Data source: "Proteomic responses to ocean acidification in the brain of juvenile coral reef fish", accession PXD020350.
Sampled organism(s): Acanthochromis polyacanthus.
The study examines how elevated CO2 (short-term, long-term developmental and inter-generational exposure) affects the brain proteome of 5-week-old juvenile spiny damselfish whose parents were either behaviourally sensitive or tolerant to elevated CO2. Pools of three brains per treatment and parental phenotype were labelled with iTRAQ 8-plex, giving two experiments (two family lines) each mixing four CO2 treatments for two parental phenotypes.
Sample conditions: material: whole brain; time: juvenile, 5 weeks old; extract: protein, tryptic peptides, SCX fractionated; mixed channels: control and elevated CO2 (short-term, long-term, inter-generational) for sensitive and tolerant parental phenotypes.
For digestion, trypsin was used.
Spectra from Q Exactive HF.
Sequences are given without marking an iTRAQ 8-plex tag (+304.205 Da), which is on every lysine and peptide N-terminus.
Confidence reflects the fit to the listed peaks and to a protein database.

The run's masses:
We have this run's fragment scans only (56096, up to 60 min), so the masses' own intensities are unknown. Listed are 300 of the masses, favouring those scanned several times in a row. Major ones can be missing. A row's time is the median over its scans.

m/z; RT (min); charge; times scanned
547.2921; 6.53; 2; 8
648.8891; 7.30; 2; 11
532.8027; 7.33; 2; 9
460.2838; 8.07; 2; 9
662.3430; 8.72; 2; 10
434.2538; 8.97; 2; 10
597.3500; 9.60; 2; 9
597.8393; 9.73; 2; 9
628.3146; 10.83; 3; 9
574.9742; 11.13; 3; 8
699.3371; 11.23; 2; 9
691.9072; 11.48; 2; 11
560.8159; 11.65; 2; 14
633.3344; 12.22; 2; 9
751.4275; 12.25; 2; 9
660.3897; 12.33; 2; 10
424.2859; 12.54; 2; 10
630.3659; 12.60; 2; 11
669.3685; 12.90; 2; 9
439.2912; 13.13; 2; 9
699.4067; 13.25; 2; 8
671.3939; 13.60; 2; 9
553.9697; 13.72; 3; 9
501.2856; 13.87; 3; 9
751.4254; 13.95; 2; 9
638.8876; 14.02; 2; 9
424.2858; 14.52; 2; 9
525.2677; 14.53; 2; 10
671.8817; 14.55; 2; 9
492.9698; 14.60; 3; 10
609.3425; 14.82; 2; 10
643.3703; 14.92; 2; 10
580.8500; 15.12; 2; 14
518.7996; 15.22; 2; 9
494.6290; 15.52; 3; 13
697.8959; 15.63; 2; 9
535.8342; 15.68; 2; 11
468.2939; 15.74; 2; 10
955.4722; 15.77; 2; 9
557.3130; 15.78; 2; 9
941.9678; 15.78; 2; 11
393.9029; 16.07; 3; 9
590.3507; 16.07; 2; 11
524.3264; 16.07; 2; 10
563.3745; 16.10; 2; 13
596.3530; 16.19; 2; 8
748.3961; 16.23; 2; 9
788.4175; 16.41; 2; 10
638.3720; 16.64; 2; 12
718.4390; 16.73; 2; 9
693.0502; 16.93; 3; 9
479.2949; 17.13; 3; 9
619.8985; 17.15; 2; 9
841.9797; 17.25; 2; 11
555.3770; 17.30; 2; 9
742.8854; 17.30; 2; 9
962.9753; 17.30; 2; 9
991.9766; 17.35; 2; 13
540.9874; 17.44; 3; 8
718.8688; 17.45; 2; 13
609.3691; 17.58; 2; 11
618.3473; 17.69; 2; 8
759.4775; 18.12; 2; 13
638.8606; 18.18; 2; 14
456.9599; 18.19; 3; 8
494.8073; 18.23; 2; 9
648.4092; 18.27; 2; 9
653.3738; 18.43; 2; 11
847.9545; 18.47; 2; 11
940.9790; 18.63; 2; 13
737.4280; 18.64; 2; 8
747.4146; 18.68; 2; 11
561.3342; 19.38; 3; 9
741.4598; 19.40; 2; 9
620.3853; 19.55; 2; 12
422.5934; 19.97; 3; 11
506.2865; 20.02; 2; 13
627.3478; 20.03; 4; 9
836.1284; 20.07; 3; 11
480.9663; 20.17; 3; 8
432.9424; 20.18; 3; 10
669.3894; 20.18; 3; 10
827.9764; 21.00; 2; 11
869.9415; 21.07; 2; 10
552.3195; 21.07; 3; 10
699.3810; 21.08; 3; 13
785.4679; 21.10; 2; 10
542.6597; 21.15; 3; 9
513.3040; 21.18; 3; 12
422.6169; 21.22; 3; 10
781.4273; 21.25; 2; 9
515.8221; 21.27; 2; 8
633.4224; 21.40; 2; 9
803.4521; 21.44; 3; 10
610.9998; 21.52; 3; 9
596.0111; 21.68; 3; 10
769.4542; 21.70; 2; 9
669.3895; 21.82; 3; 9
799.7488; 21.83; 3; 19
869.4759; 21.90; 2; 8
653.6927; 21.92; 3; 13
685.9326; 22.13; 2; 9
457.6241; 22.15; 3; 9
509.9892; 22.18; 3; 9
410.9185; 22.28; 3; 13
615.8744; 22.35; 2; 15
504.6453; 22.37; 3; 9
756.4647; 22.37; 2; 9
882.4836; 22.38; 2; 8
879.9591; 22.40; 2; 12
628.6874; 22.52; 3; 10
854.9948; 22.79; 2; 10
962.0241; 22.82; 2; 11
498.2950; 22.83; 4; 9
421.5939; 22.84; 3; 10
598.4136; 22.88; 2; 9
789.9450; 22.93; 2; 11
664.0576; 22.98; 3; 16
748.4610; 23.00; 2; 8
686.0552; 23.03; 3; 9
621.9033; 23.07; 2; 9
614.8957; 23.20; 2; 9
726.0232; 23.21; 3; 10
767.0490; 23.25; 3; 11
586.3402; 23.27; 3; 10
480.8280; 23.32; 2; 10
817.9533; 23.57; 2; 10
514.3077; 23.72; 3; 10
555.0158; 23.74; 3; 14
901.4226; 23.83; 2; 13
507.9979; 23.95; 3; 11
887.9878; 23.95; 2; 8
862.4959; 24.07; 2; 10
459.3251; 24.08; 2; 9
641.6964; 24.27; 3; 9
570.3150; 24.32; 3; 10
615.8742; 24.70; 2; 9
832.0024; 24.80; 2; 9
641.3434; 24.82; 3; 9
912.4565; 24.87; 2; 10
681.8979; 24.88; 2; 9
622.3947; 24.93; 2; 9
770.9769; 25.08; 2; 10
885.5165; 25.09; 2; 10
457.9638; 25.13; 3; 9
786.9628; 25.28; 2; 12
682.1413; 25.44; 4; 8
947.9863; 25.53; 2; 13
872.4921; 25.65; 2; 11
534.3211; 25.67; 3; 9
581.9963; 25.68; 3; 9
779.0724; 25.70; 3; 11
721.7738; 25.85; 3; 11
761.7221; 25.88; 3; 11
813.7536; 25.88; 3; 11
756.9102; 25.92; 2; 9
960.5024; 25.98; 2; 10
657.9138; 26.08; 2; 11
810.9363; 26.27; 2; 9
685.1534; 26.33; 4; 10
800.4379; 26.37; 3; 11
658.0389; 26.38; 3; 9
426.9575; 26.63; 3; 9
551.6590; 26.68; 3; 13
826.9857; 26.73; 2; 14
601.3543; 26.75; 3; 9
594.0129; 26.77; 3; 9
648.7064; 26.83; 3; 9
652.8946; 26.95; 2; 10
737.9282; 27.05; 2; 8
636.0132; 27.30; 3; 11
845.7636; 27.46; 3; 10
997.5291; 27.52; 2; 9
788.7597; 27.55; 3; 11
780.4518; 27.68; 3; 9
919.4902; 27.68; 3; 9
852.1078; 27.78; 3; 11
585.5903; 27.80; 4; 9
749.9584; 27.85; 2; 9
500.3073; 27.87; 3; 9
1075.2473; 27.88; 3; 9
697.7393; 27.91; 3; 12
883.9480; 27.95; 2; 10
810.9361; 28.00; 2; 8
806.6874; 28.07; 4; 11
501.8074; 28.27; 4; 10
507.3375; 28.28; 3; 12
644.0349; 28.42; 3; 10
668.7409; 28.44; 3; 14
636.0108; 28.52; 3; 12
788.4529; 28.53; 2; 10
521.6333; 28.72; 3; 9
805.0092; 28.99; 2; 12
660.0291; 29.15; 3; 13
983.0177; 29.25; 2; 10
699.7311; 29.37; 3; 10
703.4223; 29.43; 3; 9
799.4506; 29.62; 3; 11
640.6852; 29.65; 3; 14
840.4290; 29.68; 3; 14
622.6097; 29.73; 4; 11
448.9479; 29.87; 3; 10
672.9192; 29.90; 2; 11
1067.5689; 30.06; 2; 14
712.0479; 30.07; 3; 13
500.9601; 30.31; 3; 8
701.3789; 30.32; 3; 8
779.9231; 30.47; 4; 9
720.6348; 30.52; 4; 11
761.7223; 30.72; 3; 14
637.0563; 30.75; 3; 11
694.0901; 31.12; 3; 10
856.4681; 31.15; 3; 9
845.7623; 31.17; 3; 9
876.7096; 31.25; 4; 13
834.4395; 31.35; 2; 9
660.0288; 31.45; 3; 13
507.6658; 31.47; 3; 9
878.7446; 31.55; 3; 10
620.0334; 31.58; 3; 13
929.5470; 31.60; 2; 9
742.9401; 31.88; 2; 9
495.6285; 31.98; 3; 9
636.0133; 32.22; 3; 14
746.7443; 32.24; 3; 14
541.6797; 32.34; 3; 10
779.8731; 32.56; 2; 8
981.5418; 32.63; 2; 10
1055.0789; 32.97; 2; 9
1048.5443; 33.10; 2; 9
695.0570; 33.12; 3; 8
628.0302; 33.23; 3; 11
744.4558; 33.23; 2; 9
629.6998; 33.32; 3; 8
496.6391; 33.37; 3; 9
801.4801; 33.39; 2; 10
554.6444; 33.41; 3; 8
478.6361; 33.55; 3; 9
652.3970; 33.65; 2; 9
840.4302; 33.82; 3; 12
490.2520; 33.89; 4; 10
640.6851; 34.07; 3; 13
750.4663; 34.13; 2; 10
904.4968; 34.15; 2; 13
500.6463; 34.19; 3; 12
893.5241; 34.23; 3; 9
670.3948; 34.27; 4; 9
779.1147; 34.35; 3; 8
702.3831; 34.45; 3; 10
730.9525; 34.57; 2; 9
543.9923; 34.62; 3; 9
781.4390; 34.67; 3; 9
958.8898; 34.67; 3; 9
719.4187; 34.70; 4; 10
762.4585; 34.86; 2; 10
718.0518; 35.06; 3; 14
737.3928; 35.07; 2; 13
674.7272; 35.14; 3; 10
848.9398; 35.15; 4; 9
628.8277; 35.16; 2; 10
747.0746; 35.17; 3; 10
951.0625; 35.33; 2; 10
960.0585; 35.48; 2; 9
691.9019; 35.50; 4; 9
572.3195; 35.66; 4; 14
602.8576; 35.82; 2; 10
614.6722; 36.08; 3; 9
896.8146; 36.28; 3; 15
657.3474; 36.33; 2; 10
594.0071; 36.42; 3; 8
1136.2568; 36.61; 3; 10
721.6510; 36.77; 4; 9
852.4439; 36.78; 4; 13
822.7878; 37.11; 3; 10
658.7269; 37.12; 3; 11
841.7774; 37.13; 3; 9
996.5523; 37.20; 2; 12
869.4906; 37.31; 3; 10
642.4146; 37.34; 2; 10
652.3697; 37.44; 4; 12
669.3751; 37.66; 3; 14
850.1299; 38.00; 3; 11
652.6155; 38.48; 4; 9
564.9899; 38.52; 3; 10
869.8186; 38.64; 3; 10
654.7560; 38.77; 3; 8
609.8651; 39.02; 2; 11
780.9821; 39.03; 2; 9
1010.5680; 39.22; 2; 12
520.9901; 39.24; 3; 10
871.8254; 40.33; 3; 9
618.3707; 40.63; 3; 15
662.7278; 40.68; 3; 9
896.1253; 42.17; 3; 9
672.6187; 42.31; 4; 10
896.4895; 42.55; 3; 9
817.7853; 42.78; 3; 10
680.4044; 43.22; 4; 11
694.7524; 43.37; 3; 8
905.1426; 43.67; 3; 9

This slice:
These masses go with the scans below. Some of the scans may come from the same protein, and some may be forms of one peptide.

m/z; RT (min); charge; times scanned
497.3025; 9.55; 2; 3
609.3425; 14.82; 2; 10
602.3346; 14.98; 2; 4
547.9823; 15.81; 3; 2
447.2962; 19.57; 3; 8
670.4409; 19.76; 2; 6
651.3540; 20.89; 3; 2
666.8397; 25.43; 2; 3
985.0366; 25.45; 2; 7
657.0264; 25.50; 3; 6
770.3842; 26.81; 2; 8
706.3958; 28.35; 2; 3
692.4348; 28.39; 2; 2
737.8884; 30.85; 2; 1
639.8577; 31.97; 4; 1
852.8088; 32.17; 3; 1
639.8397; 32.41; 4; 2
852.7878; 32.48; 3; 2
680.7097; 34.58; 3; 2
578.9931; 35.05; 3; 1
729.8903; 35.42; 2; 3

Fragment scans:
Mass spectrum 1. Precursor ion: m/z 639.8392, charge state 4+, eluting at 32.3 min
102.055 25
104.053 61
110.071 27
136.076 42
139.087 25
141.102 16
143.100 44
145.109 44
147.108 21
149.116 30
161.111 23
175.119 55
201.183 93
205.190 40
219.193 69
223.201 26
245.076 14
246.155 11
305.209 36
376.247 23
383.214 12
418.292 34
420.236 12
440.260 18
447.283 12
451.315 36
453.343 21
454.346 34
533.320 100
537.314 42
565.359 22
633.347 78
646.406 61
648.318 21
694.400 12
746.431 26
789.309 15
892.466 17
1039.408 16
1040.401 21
Ranking:
  LDLMDEGTDARDILENK | 0.90
From: a variant or close relative of Interferon-induced GTP-binding protein Mx (A0A3Q1GSW4)
Fragment assignments:
102.055 E immonium
104.053 M immonium
305.209 intact tag
418.292 b1
451.315 y1
533.320 b2
565.359 y2
646.406 b3
694.400 y3
892.466 b5

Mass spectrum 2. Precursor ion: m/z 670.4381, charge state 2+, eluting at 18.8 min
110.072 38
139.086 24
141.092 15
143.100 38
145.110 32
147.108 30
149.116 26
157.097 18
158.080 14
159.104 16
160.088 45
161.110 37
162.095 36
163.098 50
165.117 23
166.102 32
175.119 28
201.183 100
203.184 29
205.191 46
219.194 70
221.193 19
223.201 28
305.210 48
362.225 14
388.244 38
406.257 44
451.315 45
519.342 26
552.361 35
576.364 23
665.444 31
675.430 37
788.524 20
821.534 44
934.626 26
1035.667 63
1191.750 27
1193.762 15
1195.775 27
Ranking:
  TIGVITK | 0.99
From: Interferon-induced GTP-binding protein Mx (A0A3Q1GSW4)
Fragment assignments:
305.210 intact tag
406.257 b1
451.315 y1
519.342 b2
552.361 y2
576.364 b3
665.444 y3
675.430 b4
788.524 b5
821.534 y5
934.626 y6

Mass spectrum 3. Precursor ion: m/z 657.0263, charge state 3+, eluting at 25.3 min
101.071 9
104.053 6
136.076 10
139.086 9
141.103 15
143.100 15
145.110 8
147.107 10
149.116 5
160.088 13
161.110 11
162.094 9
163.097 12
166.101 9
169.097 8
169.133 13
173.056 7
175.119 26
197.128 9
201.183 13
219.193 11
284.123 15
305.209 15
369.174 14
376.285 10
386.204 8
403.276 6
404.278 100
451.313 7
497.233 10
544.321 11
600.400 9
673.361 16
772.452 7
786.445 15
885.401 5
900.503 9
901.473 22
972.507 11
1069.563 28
Ranking:
  VPVGDQPADIEQQIR | 0.99
From: Interferon-induced GTP-binding protein Mx (A0A3Q1GSW4)
Fragment assignments:
101.071 Q immonium
141.103 internal-PA-CO
169.097 internal-PA
169.133 internal-PV-CO
173.056 internal-GD
175.119 y1
197.128 internal-PV
284.123 internal-PAD
369.174 internal-PVGD
376.285 a1
404.278 b1
497.233 internal-PVGDQ
544.321 y4
600.400 b3
673.361 y5
772.452 b5
786.445 y6
900.503 b6
901.473 y7
972.507 y8
1069.563 y9

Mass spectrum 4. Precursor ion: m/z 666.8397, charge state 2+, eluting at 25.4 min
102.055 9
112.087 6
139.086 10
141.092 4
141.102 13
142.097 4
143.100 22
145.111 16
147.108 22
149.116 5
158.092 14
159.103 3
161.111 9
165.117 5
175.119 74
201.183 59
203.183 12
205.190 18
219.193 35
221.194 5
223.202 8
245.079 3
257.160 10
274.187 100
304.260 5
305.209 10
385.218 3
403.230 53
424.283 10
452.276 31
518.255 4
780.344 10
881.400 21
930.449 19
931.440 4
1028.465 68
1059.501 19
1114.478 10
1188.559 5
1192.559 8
Ranking:
  FTDFDEVR | 0.99
From: Interferon-induced GTP-binding protein Mx (A0A3Q1GSW4)
Fragment assignments:
102.055 E immonium
112.087 R-NH3 immonium
158.092 y1-NH3
175.119 y1
245.079 internal-DE
257.160 y2-NH3
274.187 y2
385.218 y3-H2O
403.230 y3
424.283 a1
452.276 b1
518.255 y4
780.344 y6
881.400 y7
930.449 b5
1059.501 b6

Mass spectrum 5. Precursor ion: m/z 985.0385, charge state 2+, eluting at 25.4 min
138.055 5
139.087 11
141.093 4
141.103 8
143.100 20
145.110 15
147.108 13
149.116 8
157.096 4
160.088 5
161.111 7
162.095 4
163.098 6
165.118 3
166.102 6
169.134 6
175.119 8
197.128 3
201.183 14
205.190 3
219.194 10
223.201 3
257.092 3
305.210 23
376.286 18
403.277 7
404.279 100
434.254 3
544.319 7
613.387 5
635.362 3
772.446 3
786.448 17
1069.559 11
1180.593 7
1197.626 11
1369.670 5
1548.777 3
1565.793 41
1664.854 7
Same neutral mass as scan 3, at another charge and at about the same time. Shared peaks include scan 3's b1, b5, y1, y4, y6 and y9.
Ranking:
  VPVGDQPADIEQQIR | 0.99
From: Interferon-induced GTP-binding protein Mx (A0A3Q1GSW4)
Fragment assignments:
157.096 internal-VG
169.134 internal-PV-CO
175.119 y1
197.128 internal-PV
305.210 intact tag
376.286 a1
404.279 b1
544.319 y4
772.446 b5
786.448 y6
1069.559 y9
1180.593 y10-NH3
1197.626 y10
1369.670 y12
1548.777 y14-NH3
1565.793 y14
1664.854 b13-NH3

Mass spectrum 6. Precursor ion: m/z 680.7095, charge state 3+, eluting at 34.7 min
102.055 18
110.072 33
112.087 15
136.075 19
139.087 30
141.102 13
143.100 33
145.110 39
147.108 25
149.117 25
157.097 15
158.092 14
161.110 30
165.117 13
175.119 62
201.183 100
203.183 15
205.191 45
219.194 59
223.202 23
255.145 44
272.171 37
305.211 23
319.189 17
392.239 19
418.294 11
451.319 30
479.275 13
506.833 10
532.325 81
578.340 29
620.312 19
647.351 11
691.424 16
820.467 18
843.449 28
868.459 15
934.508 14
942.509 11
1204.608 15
Ranking:
  SSVLENFVGRDFLPR | 0.99
From: Interferon-induced GTP-binding protein Mx (A0A3Q1GSW4)
Fragment assignments:
102.055 E immonium
112.087 R-NH3 immonium
158.092 y1-NH3
175.119 y1
255.145 y2-NH3
272.171 y2
305.211 intact tag
392.239 b1
479.275 b2
532.325 y4
578.340 b3
647.351 y5
691.424 b4
820.467 b5
843.449 y7-NH3
934.508 b6
942.509 y8-NH3

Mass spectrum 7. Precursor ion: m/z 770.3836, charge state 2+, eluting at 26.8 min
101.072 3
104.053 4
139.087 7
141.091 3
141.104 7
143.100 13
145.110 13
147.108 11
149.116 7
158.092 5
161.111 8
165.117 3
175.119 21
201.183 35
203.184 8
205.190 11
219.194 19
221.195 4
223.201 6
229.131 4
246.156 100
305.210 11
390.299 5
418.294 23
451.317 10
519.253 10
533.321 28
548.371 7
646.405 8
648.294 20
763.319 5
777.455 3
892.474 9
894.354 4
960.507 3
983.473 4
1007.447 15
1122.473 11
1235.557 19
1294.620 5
Relative to scan 1, the neutral mass is about 1016.58 Da lighter. Shared peaks include scan 1's b1, b2, b3 and b5.
Ranking:
  LDLMDEGTDAR | 0.99
From: Interferon-induced GTP-binding protein Mx (A0A3Q1GSW4)
Fragment assignments:
104.053 M immonium
158.092 y1-NH3
175.119 y1
229.131 y2-NH3
246.156 y2
305.210 intact tag
390.299 a1
418.294 b1
519.253 y5
533.321 b2
646.405 b3
648.294 y6
763.319 y7
777.455 b4
892.474 b5
894.354 y8
1007.447 y9
1122.473 y10
1294.620 b9

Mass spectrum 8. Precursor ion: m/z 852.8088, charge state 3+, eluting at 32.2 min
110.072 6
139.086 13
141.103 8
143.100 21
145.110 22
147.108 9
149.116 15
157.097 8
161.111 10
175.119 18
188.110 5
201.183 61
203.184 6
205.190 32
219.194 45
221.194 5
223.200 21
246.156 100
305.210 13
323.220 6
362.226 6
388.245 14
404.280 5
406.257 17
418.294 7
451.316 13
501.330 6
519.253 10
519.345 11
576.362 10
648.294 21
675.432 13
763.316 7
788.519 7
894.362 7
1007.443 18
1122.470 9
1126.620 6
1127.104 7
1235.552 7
Against scan 7, this peptide measures about 1016.65 Da heavier. The peaks in common include that scan's y1, y2, y5, y6, y7, y8, y9 and y10.
Ranking:
  TIGVITKLDLMDEGTDAR | 0.99
From: Interferon-induced GTP-binding protein Mx (A0A3Q1GSW4)
Fragment assignments:
157.097 internal-GV
175.119 y1
246.156 y2
305.210 intact tag
406.257 b1
501.330 b2-H2O
519.253 y5
519.345 b2
576.362 b3
648.294 y6
675.432 b4
763.316 y7
788.519 b5
894.362 y8
1007.443 y9
1122.470 y10
1235.552 y11

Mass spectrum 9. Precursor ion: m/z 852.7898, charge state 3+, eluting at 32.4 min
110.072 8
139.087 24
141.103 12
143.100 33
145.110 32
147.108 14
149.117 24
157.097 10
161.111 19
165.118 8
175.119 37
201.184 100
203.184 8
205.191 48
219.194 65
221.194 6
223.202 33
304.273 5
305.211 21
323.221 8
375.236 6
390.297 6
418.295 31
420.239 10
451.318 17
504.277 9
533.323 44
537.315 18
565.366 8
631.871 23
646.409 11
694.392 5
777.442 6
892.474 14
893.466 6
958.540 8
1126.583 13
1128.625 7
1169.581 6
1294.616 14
The same neutral mass as scan 1, at another charge and at about the same time. Shared peaks include that scan's b1, b2, b3, b5, y1, y2 and y3.
Ranking:
  LDLMDEGTDARDILENK | 0.90
From: a variant or close relative of Interferon-induced GTP-binding protein Mx (A0A3Q1GSW4)
Fragment assignments:
305.211 intact tag
390.297 a1
418.295 b1
451.318 y1
533.323 b2
565.366 y2
631.871 y8++
646.409 b3
694.392 y3
777.442 b4
892.474 b5
1294.616 b9

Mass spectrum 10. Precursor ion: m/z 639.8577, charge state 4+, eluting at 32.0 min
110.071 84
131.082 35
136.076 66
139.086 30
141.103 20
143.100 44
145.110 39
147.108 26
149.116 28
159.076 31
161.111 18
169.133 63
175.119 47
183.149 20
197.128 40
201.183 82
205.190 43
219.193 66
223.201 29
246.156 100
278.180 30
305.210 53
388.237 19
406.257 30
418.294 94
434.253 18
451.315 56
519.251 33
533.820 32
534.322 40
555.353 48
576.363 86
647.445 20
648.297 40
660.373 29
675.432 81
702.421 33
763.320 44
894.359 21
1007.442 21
The same neutral mass as scan 8, at another charge and at about the same time. The peaks in common include that scan's b4, y1, y2, y5, y6, y7, y8 and y9.
Ranking:
  TIGVITKLDLMDEGTDAR | 0.99
From: Interferon-induced GTP-binding protein Mx (A0A3Q1GSW4)
Fragment assignments:
175.119 y1
246.156 y2
305.210 intact tag
406.257 b1
519.251 y5
576.363 b3
648.297 y6
675.432 b4
763.320 y7
894.359 y8
1007.442 y9

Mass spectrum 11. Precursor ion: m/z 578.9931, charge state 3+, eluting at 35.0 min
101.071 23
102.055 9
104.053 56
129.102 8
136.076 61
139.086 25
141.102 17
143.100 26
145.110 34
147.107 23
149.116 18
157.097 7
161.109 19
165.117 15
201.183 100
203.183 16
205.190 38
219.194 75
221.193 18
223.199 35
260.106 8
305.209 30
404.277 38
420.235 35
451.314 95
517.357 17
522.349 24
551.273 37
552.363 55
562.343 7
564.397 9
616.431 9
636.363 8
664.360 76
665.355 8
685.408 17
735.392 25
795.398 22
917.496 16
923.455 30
Ranking:
  DMLMQFITK | 0.99
From: a variant or close relative of Interferon-induced GTP-binding protein Mx (A0A3Q1GSW4)
Fragment assignments:
101.071 Q immonium
104.053 M immonium
305.209 intact tag
420.235 b1
451.314 y1
551.273 b2
552.363 y2
636.363 a3
664.360 b3
795.398 b4
923.455 b5

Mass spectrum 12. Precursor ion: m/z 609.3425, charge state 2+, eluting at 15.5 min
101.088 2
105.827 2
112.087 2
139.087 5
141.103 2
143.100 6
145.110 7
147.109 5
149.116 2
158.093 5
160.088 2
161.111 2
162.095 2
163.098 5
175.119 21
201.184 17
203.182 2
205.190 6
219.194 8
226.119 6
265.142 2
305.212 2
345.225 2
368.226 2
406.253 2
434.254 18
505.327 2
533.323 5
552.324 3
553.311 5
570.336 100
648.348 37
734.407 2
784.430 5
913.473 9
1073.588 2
Ranking:
  EVDPQGLR | 0.98
From: a variant or close relative of Interferon-induced GTP-binding protein Mx (A0A3Q1GSW4)
Fragment assignments:
112.087 R-NH3 immonium
158.093 y1-NH3
175.119 y1
226.119 internal-PQ
305.212 intact tag
345.225 y3
434.254 b1
505.327 a2
533.323 b2
553.311 y5-NH3
570.336 y5
648.348 b3
784.430 y7

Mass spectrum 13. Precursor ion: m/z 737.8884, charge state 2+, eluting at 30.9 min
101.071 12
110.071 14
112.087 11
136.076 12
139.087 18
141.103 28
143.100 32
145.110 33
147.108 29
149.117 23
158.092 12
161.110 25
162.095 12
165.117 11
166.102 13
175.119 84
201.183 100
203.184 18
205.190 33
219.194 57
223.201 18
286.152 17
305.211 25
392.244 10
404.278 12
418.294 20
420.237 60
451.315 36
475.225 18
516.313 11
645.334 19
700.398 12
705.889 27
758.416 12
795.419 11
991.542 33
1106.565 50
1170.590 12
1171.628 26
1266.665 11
Ranking:
  DM[Oxidation]IMQFITR | 0.85
From: Interferon-induced GTP-binding protein Mx (A0A3Q1GSW4)
Fragment assignments:
101.071 Q immonium
112.087 R-NH3 immonium
158.092 y1-NH3
175.119 y1
305.211 intact tag
392.244 a1
420.237 b1
705.889 precursor-CH4SO++
795.419 y6
991.542 y8-CH4SO

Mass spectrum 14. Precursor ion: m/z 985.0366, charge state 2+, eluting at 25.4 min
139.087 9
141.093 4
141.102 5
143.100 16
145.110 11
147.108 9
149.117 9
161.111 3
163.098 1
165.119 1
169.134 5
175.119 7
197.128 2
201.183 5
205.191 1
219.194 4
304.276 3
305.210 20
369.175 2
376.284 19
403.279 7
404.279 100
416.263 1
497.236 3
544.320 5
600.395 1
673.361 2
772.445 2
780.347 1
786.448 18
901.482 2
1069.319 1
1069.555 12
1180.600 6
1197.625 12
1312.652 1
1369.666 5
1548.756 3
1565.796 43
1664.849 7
Same neutral mass as scan 3, at another charge and at about the same time. Recurring here: scan 3's b3, b5, y1, y4, y5, y6, y7 and y9.
Ranking:
  VPVGDQPADIEQQIR | 0.99
From: Interferon-induced GTP-binding protein Mx (A0A3Q1GSW4)
Fragment assignments:
169.134 internal-PV-CO
175.119 y1
197.128 internal-PV
369.175 internal-PVGD
376.284 a1
404.279 b1
416.263 y3
497.236 internal-PVGDQ
544.320 y4
600.395 b3
673.361 y5
772.445 b5
786.448 y6
901.482 y7
1069.555 y9
1180.600 y10-NH3
1197.625 y10
1312.652 y11
1369.666 y12
1548.756 y14-NH3
1565.796 y14
1664.849 b13-NH3

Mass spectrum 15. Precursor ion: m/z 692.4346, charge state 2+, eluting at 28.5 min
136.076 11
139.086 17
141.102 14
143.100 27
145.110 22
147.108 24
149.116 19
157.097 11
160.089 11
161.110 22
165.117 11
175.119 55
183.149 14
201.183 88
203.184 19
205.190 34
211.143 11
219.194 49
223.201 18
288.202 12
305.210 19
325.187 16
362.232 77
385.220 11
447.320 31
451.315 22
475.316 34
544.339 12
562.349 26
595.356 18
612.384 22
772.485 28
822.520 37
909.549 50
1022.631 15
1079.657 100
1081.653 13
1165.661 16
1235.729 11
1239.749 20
Ranking:
  GISPIPINLR | 0.99
From: a variant or close relative of Interferon-induced GTP-binding protein Mx (A0A3Q1GSW4)
Fragment assignments:
175.119 y1
183.149 internal-PI-CO
211.143 internal-PI
288.202 y2
305.210 intact tag
325.187 internal-PIN
362.232 b1
385.220 y3-NH3
447.320 a2
475.316 b2
544.339 b3-H2O
562.349 b3
595.356 y5-NH3
612.384 y5
772.485 b5
822.520 y7
909.549 y8
1022.631 y9

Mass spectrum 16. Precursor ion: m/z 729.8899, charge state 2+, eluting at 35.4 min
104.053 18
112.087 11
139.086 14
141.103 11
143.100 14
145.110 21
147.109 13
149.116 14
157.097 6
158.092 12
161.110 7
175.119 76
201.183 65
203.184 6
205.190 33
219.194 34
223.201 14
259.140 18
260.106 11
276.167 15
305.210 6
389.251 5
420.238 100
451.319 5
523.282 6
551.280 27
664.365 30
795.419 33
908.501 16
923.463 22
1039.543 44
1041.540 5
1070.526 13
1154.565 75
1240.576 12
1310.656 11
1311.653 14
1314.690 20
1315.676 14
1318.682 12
Ranking:
  DMIMQFITR | 0.99
From: Interferon-induced GTP-binding protein Mx (A0A3Q1GSW4)
Fragment assignments:
104.053 M immonium
112.087 R-NH3 immonium
158.092 y1-NH3
175.119 y1
259.140 y2-NH3
260.106 internal-MQ
276.167 y2
305.210 intact tag
389.251 y3
420.238 b1
523.282 a2
551.280 b2
664.365 b3
908.501 y7
923.463 b5
1039.543 y8
1070.526 b6

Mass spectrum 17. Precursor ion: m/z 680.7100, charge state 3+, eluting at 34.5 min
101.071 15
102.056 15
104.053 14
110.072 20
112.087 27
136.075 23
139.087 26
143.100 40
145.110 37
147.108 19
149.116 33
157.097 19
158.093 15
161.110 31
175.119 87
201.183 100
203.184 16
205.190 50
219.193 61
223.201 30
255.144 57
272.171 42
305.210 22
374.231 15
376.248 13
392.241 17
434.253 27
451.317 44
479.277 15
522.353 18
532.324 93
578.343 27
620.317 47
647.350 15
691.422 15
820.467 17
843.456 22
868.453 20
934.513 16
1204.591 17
The same precursor as scan 6 and at about the same time. The peaks in common include scan 6's b3, b4, b5, b6, y1, y2, y4 and y5.
Ranking:
  SSVLENFVGRDFLPR | 0.99
From: Interferon-induced GTP-binding protein Mx (A0A3Q1GSW4)
Fragment assignments:
102.056 E immonium
112.087 R-NH3 immonium
158.093 y1-NH3
175.119 y1
255.144 y2-NH3
272.171 y2
305.210 intact tag
392.241 b1
479.277 b2
532.324 y4
578.343 b3
647.350 y5
691.422 b4
820.467 b5
934.513 b6

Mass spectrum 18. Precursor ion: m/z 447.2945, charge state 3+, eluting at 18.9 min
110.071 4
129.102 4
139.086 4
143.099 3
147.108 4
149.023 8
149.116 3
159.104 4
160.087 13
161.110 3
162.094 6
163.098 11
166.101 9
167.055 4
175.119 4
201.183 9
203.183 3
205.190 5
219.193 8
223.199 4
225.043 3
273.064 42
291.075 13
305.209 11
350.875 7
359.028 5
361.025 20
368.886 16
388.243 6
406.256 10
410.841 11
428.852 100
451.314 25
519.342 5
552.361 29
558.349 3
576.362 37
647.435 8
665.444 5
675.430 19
The same neutral mass as scan 2, in a different charge state and at about the same time. Recurring here: that scan's b1, b2, b3, b4, y1, y2 and y3.
Ranking:
  TIGVITK | 0.99
From: Interferon-induced GTP-binding protein Mx (A0A3Q1GSW4)
Fragment assignments:
305.209 intact tag
406.256 b1
451.314 y1
519.342 b2
552.361 y2
558.349 b3-H2O
576.362 b3
647.435 y3-H2O
665.444 y3
675.430 b4

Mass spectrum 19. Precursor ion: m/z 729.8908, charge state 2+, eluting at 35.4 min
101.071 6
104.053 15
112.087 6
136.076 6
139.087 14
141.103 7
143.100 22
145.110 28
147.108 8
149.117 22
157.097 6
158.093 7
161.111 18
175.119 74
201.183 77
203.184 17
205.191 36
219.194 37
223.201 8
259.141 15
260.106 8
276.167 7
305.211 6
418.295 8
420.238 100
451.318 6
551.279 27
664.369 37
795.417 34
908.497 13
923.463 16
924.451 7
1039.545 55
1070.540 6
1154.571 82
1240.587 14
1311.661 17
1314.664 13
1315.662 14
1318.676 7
The same precursor as scan 16 and at about the same time. Shared peaks include scan 16's b2, b3, b5, b6, y1, y2, y7 and y8.
Ranking:
  DMIMQFITR | 0.99
From: Interferon-induced GTP-binding protein Mx (A0A3Q1GSW4)
Fragment assignments:
101.071 Q immonium
104.053 M immonium
112.087 R-NH3 immonium
158.093 y1-NH3
175.119 y1
259.141 y2-NH3
260.106 internal-MQ
276.167 y2
305.211 intact tag
420.238 b1
551.279 b2
664.369 b3
795.417 b4
908.497 y7
923.463 b5
1039.545 y8
1070.540 b6

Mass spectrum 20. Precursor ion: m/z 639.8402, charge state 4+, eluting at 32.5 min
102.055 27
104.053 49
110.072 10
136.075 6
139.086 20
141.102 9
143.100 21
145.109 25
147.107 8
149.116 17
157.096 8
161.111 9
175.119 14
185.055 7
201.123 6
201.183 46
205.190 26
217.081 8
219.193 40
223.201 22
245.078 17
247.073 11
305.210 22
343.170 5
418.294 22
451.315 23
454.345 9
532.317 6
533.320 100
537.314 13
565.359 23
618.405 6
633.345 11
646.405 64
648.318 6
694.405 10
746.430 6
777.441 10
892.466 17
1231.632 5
The same precursor as scan 1 and at about the same time. Shared peaks include scan 1's b1, b2, b3, b5, y1, y2 and y3.
Ranking:
  LDLMDEGTDARDILENK | 0.99
From: a variant or close relative of Interferon-induced GTP-binding protein Mx (A0A3Q1GSW4)
Fragment assignments:
102.055 E immonium
104.053 M immonium
217.081 internal-TD
245.078 internal-DE
247.073 internal-MD
305.210 intact tag
343.170 internal-DAR
418.294 b1
451.315 y1
533.320 b2
565.359 y2
618.405 a3
646.405 b3
694.405 y3
777.441 b4
892.466 b5

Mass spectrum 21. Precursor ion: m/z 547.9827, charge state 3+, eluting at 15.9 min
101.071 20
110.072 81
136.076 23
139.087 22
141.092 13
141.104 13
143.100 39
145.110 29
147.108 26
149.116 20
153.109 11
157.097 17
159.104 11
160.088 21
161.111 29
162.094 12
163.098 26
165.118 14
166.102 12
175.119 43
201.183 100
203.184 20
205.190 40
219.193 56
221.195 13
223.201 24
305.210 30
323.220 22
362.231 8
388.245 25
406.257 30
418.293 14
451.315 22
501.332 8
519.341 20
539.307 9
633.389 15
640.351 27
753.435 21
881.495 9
Ranking:
  TLNQQLTNHIR | 0.99
From: a variant or close relative of Interferon-induced GTP-binding protein Mx (A0A3Q1GSW4)
Fragment assignments:
101.071 Q immonium
110.072 H immonium
175.119 y1
305.210 intact tag
406.257 b1
501.332 b2-H2O
519.341 b2
539.307 y4
633.389 b3
640.351 y5
753.435 y6
881.495 y7

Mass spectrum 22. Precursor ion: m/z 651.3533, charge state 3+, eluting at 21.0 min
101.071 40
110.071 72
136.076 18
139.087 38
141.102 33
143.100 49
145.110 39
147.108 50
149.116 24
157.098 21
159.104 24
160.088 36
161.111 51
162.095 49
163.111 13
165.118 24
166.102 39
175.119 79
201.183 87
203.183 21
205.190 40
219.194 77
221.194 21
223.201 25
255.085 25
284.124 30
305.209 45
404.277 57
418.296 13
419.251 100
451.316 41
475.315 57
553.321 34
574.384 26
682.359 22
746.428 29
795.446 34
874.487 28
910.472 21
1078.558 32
Ranking:
  VAVGDQPADIEHQIR | 0.99
From: a variant or close relative of Interferon-induced GTP-binding protein Mx (A0A3Q1GSW4)
Fragment assignments:
101.071 Q immonium
110.071 H immonium
175.119 y1
284.124 internal-PAD
305.209 intact tag
404.277 b1
475.315 b2
553.321 y4
574.384 b3
682.359 y5
746.428 b5
795.446 y6
874.487 b6
910.472 y7
1078.558 y9

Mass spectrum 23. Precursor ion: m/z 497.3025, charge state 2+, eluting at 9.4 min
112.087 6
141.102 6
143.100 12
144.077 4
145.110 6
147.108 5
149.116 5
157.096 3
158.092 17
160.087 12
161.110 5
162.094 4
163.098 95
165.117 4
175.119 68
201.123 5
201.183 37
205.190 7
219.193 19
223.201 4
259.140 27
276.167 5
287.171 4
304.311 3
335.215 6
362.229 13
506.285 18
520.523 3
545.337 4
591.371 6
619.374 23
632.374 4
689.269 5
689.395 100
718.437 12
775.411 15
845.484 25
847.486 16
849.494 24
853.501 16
Ranking:
  GSGIVTR | 0.99
From: Interferon-induced GTP-binding protein Mx (A0A3Q1GSW4)
Fragment assignments:
112.087 R-NH3 immonium
158.092 y1-NH3
175.119 y1
259.140 y2-NH3
276.167 y2
362.229 b1
506.285 b3
545.337 y5
619.374 b4
632.374 y6
718.437 b5

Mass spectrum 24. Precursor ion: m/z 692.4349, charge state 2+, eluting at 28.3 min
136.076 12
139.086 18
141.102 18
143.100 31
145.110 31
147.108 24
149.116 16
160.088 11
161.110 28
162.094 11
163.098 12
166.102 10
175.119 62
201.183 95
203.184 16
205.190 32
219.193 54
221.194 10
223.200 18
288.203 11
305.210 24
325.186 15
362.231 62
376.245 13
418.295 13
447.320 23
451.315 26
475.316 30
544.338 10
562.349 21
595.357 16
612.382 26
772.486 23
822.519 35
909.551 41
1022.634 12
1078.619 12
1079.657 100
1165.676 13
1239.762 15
The same precursor as scan 15 and at about the same time. The peaks in common include scan 15's b3, b5, y1, y2, y5, y7, y8 and y9.
Ranking:
  GISPIPINLR | 0.99
From: a variant or close relative of Interferon-induced GTP-binding protein Mx (A0A3Q1GSW4)
Fragment assignments:
175.119 y1
288.203 y2
305.210 intact tag
325.186 internal-PIN
362.231 b1
447.320 a2
475.316 b2
544.338 b3-H2O
562.349 b3
595.357 y5-NH3
612.382 y5
772.486 b5
822.519 y7
909.551 y8
1022.634 y9

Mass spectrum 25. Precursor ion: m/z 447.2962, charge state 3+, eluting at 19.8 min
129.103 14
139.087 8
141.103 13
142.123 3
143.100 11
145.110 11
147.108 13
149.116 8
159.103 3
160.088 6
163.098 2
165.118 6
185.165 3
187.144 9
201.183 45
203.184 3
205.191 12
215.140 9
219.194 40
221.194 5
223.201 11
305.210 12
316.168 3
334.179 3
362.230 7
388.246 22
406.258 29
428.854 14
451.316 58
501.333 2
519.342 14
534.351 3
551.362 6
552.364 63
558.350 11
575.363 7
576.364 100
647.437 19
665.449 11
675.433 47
The same precursor as scan 18. Shared peaks include that scan's b1, b2, b3, b4, y1, y2 and y3.
Ranking:
  TIGVITK | 0.99
From: Interferon-induced GTP-binding protein Mx (A0A3Q1GSW4)
Fragment assignments:
187.144 internal-IT-CO
215.140 internal-IT
305.210 intact tag
406.258 b1
451.316 y1
501.333 b2-H2O
519.342 b2
534.351 y2-H2O
552.364 y2
558.350 b3-H2O
576.364 b3
647.437 y3-H2O
665.449 y3
675.433 b4

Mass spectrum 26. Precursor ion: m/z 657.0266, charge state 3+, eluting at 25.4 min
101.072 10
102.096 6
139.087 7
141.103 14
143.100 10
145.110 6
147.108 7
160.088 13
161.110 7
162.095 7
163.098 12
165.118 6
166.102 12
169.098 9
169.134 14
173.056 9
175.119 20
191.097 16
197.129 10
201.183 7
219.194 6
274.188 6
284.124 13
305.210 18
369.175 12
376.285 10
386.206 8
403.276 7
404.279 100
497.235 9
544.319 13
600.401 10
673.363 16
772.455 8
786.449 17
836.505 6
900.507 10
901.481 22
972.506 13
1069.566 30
The same neutral mass as scan 14, at another charge and at about the same time. The peaks in common include scan 14's b3, b5, y1, y4, y5, y6, y7 and y9.
Ranking:
  VPVGDQPADIEQQIR | 0.99
From: Interferon-induced GTP-binding protein Mx (A0A3Q1GSW4)
Fragment assignments:
101.072 Q immonium
141.103 internal-PA-CO
169.098 internal-PA
169.134 internal-PV-CO
173.056 internal-GD
175.119 y1
197.129 internal-PV
284.124 internal-PAD
305.210 intact tag
369.175 internal-PVGD
376.285 a1
404.279 b1
497.235 internal-PVGDQ
544.319 y4
600.401 b3
673.363 y5
772.455 b5
786.449 y6
900.507 b6
901.481 y7
972.506 y8
1069.566 y9

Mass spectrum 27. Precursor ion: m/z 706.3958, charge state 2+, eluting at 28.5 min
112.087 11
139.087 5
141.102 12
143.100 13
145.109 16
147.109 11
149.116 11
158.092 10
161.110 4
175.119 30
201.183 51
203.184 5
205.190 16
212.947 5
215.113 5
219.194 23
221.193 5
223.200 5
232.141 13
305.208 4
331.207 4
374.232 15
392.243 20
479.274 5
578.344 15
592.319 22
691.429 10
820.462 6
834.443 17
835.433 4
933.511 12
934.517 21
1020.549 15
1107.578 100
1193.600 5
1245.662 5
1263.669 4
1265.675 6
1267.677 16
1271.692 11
Against scan 6, the neutral mass is about 628.33 Da lighter. Shared peaks include scan 6's b1, b2, b3, b4, b5, b6 and y1.
Ranking:
  SSVLENFVGR | 0.99
From: Interferon-induced GTP-binding protein Mx (A0A3Q1GSW4)
Fragment assignments:
112.087 R-NH3 immonium
158.092 y1-NH3
175.119 y1
215.113 y2-NH3
232.141 y2
331.207 y3
392.243 b1
479.274 b2
578.344 b3
592.319 y5
691.429 b4
820.462 b5
834.443 y7
933.511 y8
934.517 b6
1020.549 y9

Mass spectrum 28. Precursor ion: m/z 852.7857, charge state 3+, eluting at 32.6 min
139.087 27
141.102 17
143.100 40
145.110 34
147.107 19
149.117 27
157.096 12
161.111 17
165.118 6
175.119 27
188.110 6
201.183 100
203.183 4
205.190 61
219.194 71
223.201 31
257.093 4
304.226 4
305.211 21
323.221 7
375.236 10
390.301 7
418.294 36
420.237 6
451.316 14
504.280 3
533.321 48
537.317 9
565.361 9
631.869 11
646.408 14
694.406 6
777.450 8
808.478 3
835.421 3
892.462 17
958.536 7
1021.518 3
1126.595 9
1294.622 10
The same neutral mass as scan 20, in a different charge state and at about the same time. Shared peaks include that scan's b1, b2, b3, b4, b5, y1, y2 and y3.
Ranking:
  LDLMDEGTDARDILENK | 0.99
From: a variant or close relative of Interferon-induced GTP-binding protein Mx (A0A3Q1GSW4)
Fragment assignments:
305.211 intact tag
390.301 a1
418.294 b1
451.316 y1
533.321 b2
565.361 y2
631.869 y8++
646.408 b3
694.406 y3
777.450 b4
892.462 b5
1021.518 b6
1294.622 b9

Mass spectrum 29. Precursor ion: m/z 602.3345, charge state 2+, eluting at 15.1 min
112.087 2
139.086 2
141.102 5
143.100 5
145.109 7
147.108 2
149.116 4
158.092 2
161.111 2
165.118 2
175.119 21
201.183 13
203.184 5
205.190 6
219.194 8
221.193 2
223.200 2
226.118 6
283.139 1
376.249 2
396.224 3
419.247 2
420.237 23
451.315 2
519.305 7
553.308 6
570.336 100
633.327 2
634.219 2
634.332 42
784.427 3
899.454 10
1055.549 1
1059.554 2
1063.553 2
Ranking:
  DVDPQGLR | 0.95
From: Interferon-induced GTP-binding protein Mx (A0A3Q1GSW4)
Fragment assignments:
112.087 R-NH3 immonium
158.092 y1-NH3
175.119 y1
226.118 internal-PQ
283.139 internal-PQG
396.224 internal-PQGL
420.237 b1
519.305 b2
553.308 y5-NH3
570.336 y5
634.332 b3
784.427 y7

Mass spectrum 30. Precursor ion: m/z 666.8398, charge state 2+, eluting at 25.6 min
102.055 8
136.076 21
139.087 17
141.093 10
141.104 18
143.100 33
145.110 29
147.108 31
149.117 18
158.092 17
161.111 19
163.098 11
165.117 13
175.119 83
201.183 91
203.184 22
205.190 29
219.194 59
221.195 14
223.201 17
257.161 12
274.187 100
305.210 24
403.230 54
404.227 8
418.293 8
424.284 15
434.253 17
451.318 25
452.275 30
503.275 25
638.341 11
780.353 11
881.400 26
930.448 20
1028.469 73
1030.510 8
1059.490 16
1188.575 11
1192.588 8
Same precursor as scan 4 and at about the same time. Shared peaks include scan 4's b5, b6, y1, y2, y3, y6 and y7.
Ranking:
  FTDFDEVR | 0.99
From: Interferon-induced GTP-binding protein Mx (A0A3Q1GSW4)
Fragment assignments:
102.055 E immonium
158.092 y1-NH3
175.119 y1
257.161 y2-NH3
274.187 y2
305.210 intact tag
403.230 y3
424.284 a1
780.353 y6
881.400 y7
930.448 b5
1059.490 b6

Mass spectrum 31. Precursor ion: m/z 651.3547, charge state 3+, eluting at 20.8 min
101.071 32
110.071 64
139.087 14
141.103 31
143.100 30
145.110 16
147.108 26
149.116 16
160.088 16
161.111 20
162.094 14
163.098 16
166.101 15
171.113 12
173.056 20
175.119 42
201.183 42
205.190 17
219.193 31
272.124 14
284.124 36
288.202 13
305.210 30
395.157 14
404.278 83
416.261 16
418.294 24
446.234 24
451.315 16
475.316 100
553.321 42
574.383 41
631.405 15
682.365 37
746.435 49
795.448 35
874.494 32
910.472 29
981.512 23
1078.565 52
The same precursor as scan 22 and at about the same time. Recurring here: that scan's b5, b6, y1, y4, y5, y6, y7 and y9.
Ranking:
  VAVGDQPADIEHQIR | 0.99
From: a variant or close relative of Interferon-induced GTP-binding protein Mx (A0A3Q1GSW4)
Fragment assignments:
101.071 Q immonium
110.071 H immonium
171.113 internal-AV
173.056 internal-GD
175.119 y1
272.124 internal-VGD
284.124 internal-PAD
288.202 y2
305.210 intact tag
404.278 b1
416.261 y3
475.316 b2
553.321 y4
574.383 b3
631.405 b4
682.365 y5
746.435 b5
795.448 y6
874.494 b6
910.472 y7
981.512 y8
1078.565 y9

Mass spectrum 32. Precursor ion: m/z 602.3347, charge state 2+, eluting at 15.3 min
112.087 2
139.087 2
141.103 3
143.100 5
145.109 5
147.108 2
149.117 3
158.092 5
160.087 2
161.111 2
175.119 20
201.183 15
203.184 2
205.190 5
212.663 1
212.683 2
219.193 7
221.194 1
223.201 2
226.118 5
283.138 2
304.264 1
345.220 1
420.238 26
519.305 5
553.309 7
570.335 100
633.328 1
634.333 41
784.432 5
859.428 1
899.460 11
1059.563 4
Same precursor as scan 29 and at about the same time. Recurring here: scan 29's b1, b2, b3, y1, y5 and y7.
Ranking:
  DVDPQGLR | 0.98
From: Interferon-induced GTP-binding protein Mx (A0A3Q1GSW4)
Fragment assignments:
112.087 R-NH3 immonium
158.092 y1-NH3
175.119 y1
226.118 internal-PQ
283.138 internal-PQG
345.220 y3
420.238 b1
519.305 b2
553.309 y5-NH3
570.335 y5
634.333 b3
784.432 y7

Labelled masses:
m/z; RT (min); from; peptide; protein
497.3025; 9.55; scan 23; GSGIVTR; Interferon-induced GTP-binding protein Mx (A0A3Q1GSW4)
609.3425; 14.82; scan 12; EVDPQGLR; a variant or close relative of Interferon-induced GTP-binding protein Mx (A0A3Q1GSW4)
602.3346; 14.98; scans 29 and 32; DVDPQGLR; Interferon-induced GTP-binding protein Mx (A0A3Q1GSW4)
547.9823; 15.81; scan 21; TLNQQLTNHIR; a variant or close relative of Interferon-induced GTP-binding protein Mx (A0A3Q1GSW4)
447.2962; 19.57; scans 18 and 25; TIGVITK; Interferon-induced GTP-binding protein Mx (A0A3Q1GSW4)
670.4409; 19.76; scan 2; TIGVITK; Interferon-induced GTP-binding protein Mx (A0A3Q1GSW4)
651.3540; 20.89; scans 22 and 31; VAVGDQPADIEHQIR; a variant or close relative of Interferon-induced GTP-binding protein Mx (A0A3Q1GSW4)
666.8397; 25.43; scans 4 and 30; FTDFDEVR; Interferon-induced GTP-binding protein Mx (A0A3Q1GSW4)
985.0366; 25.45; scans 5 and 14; VPVGDQPADIEQQIR; Interferon-induced GTP-binding protein Mx (A0A3Q1GSW4)
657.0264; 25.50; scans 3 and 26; VPVGDQPADIEQQIR; Interferon-induced GTP-binding protein Mx (A0A3Q1GSW4)
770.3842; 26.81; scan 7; LDLMDEGTDAR; Interferon-induced GTP-binding protein Mx (A0A3Q1GSW4)
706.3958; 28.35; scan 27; SSVLENFVGR; Interferon-induced GTP-binding protein Mx (A0A3Q1GSW4)
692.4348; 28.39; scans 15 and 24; GISPIPINLR; a variant or close relative of Interferon-induced GTP-binding protein Mx (A0A3Q1GSW4)
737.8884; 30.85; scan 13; DM[Oxidation]IMQFITR; Interferon-induced GTP-binding protein Mx (A0A3Q1GSW4)
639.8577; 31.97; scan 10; TIGVITKLDLMDEGTDAR; Interferon-induced GTP-binding protein Mx (A0A3Q1GSW4)
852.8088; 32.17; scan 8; TIGVITKLDLMDEGTDAR; Interferon-induced GTP-binding protein Mx (A0A3Q1GSW4)
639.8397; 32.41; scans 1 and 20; LDLMDEGTDARDILENK; a variant or close relative of Interferon-induced GTP-binding protein Mx (A0A3Q1GSW4)
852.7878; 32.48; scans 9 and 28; LDLMDEGTDARDILENK; a variant or close relative of Interferon-induced GTP-binding protein Mx (A0A3Q1GSW4)
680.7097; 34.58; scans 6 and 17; SSVLENFVGRDFLPR; Interferon-induced GTP-binding protein Mx (A0A3Q1GSW4)
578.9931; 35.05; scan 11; DMLMQFITK; a variant or close relative of Interferon-induced GTP-binding protein Mx (A0A3Q1GSW4)
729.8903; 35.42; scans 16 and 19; DMIMQFITR; Interferon-induced GTP-binding protein Mx (A0A3Q1GSW4)

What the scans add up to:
- Scans 1, 2, 3, 4, 5, 6, 7, 8, 9, 10, 11, 12, 13, 14, 15, 16, 17, 18, 19, 20, 21, 22, 23, 24, 25, 26, 27, 28, 29, 30, 31 and 32: 16 peptides of Interferon-induced GTP-binding protein Mx (A0A3Q1GSW4) or of its close relatives.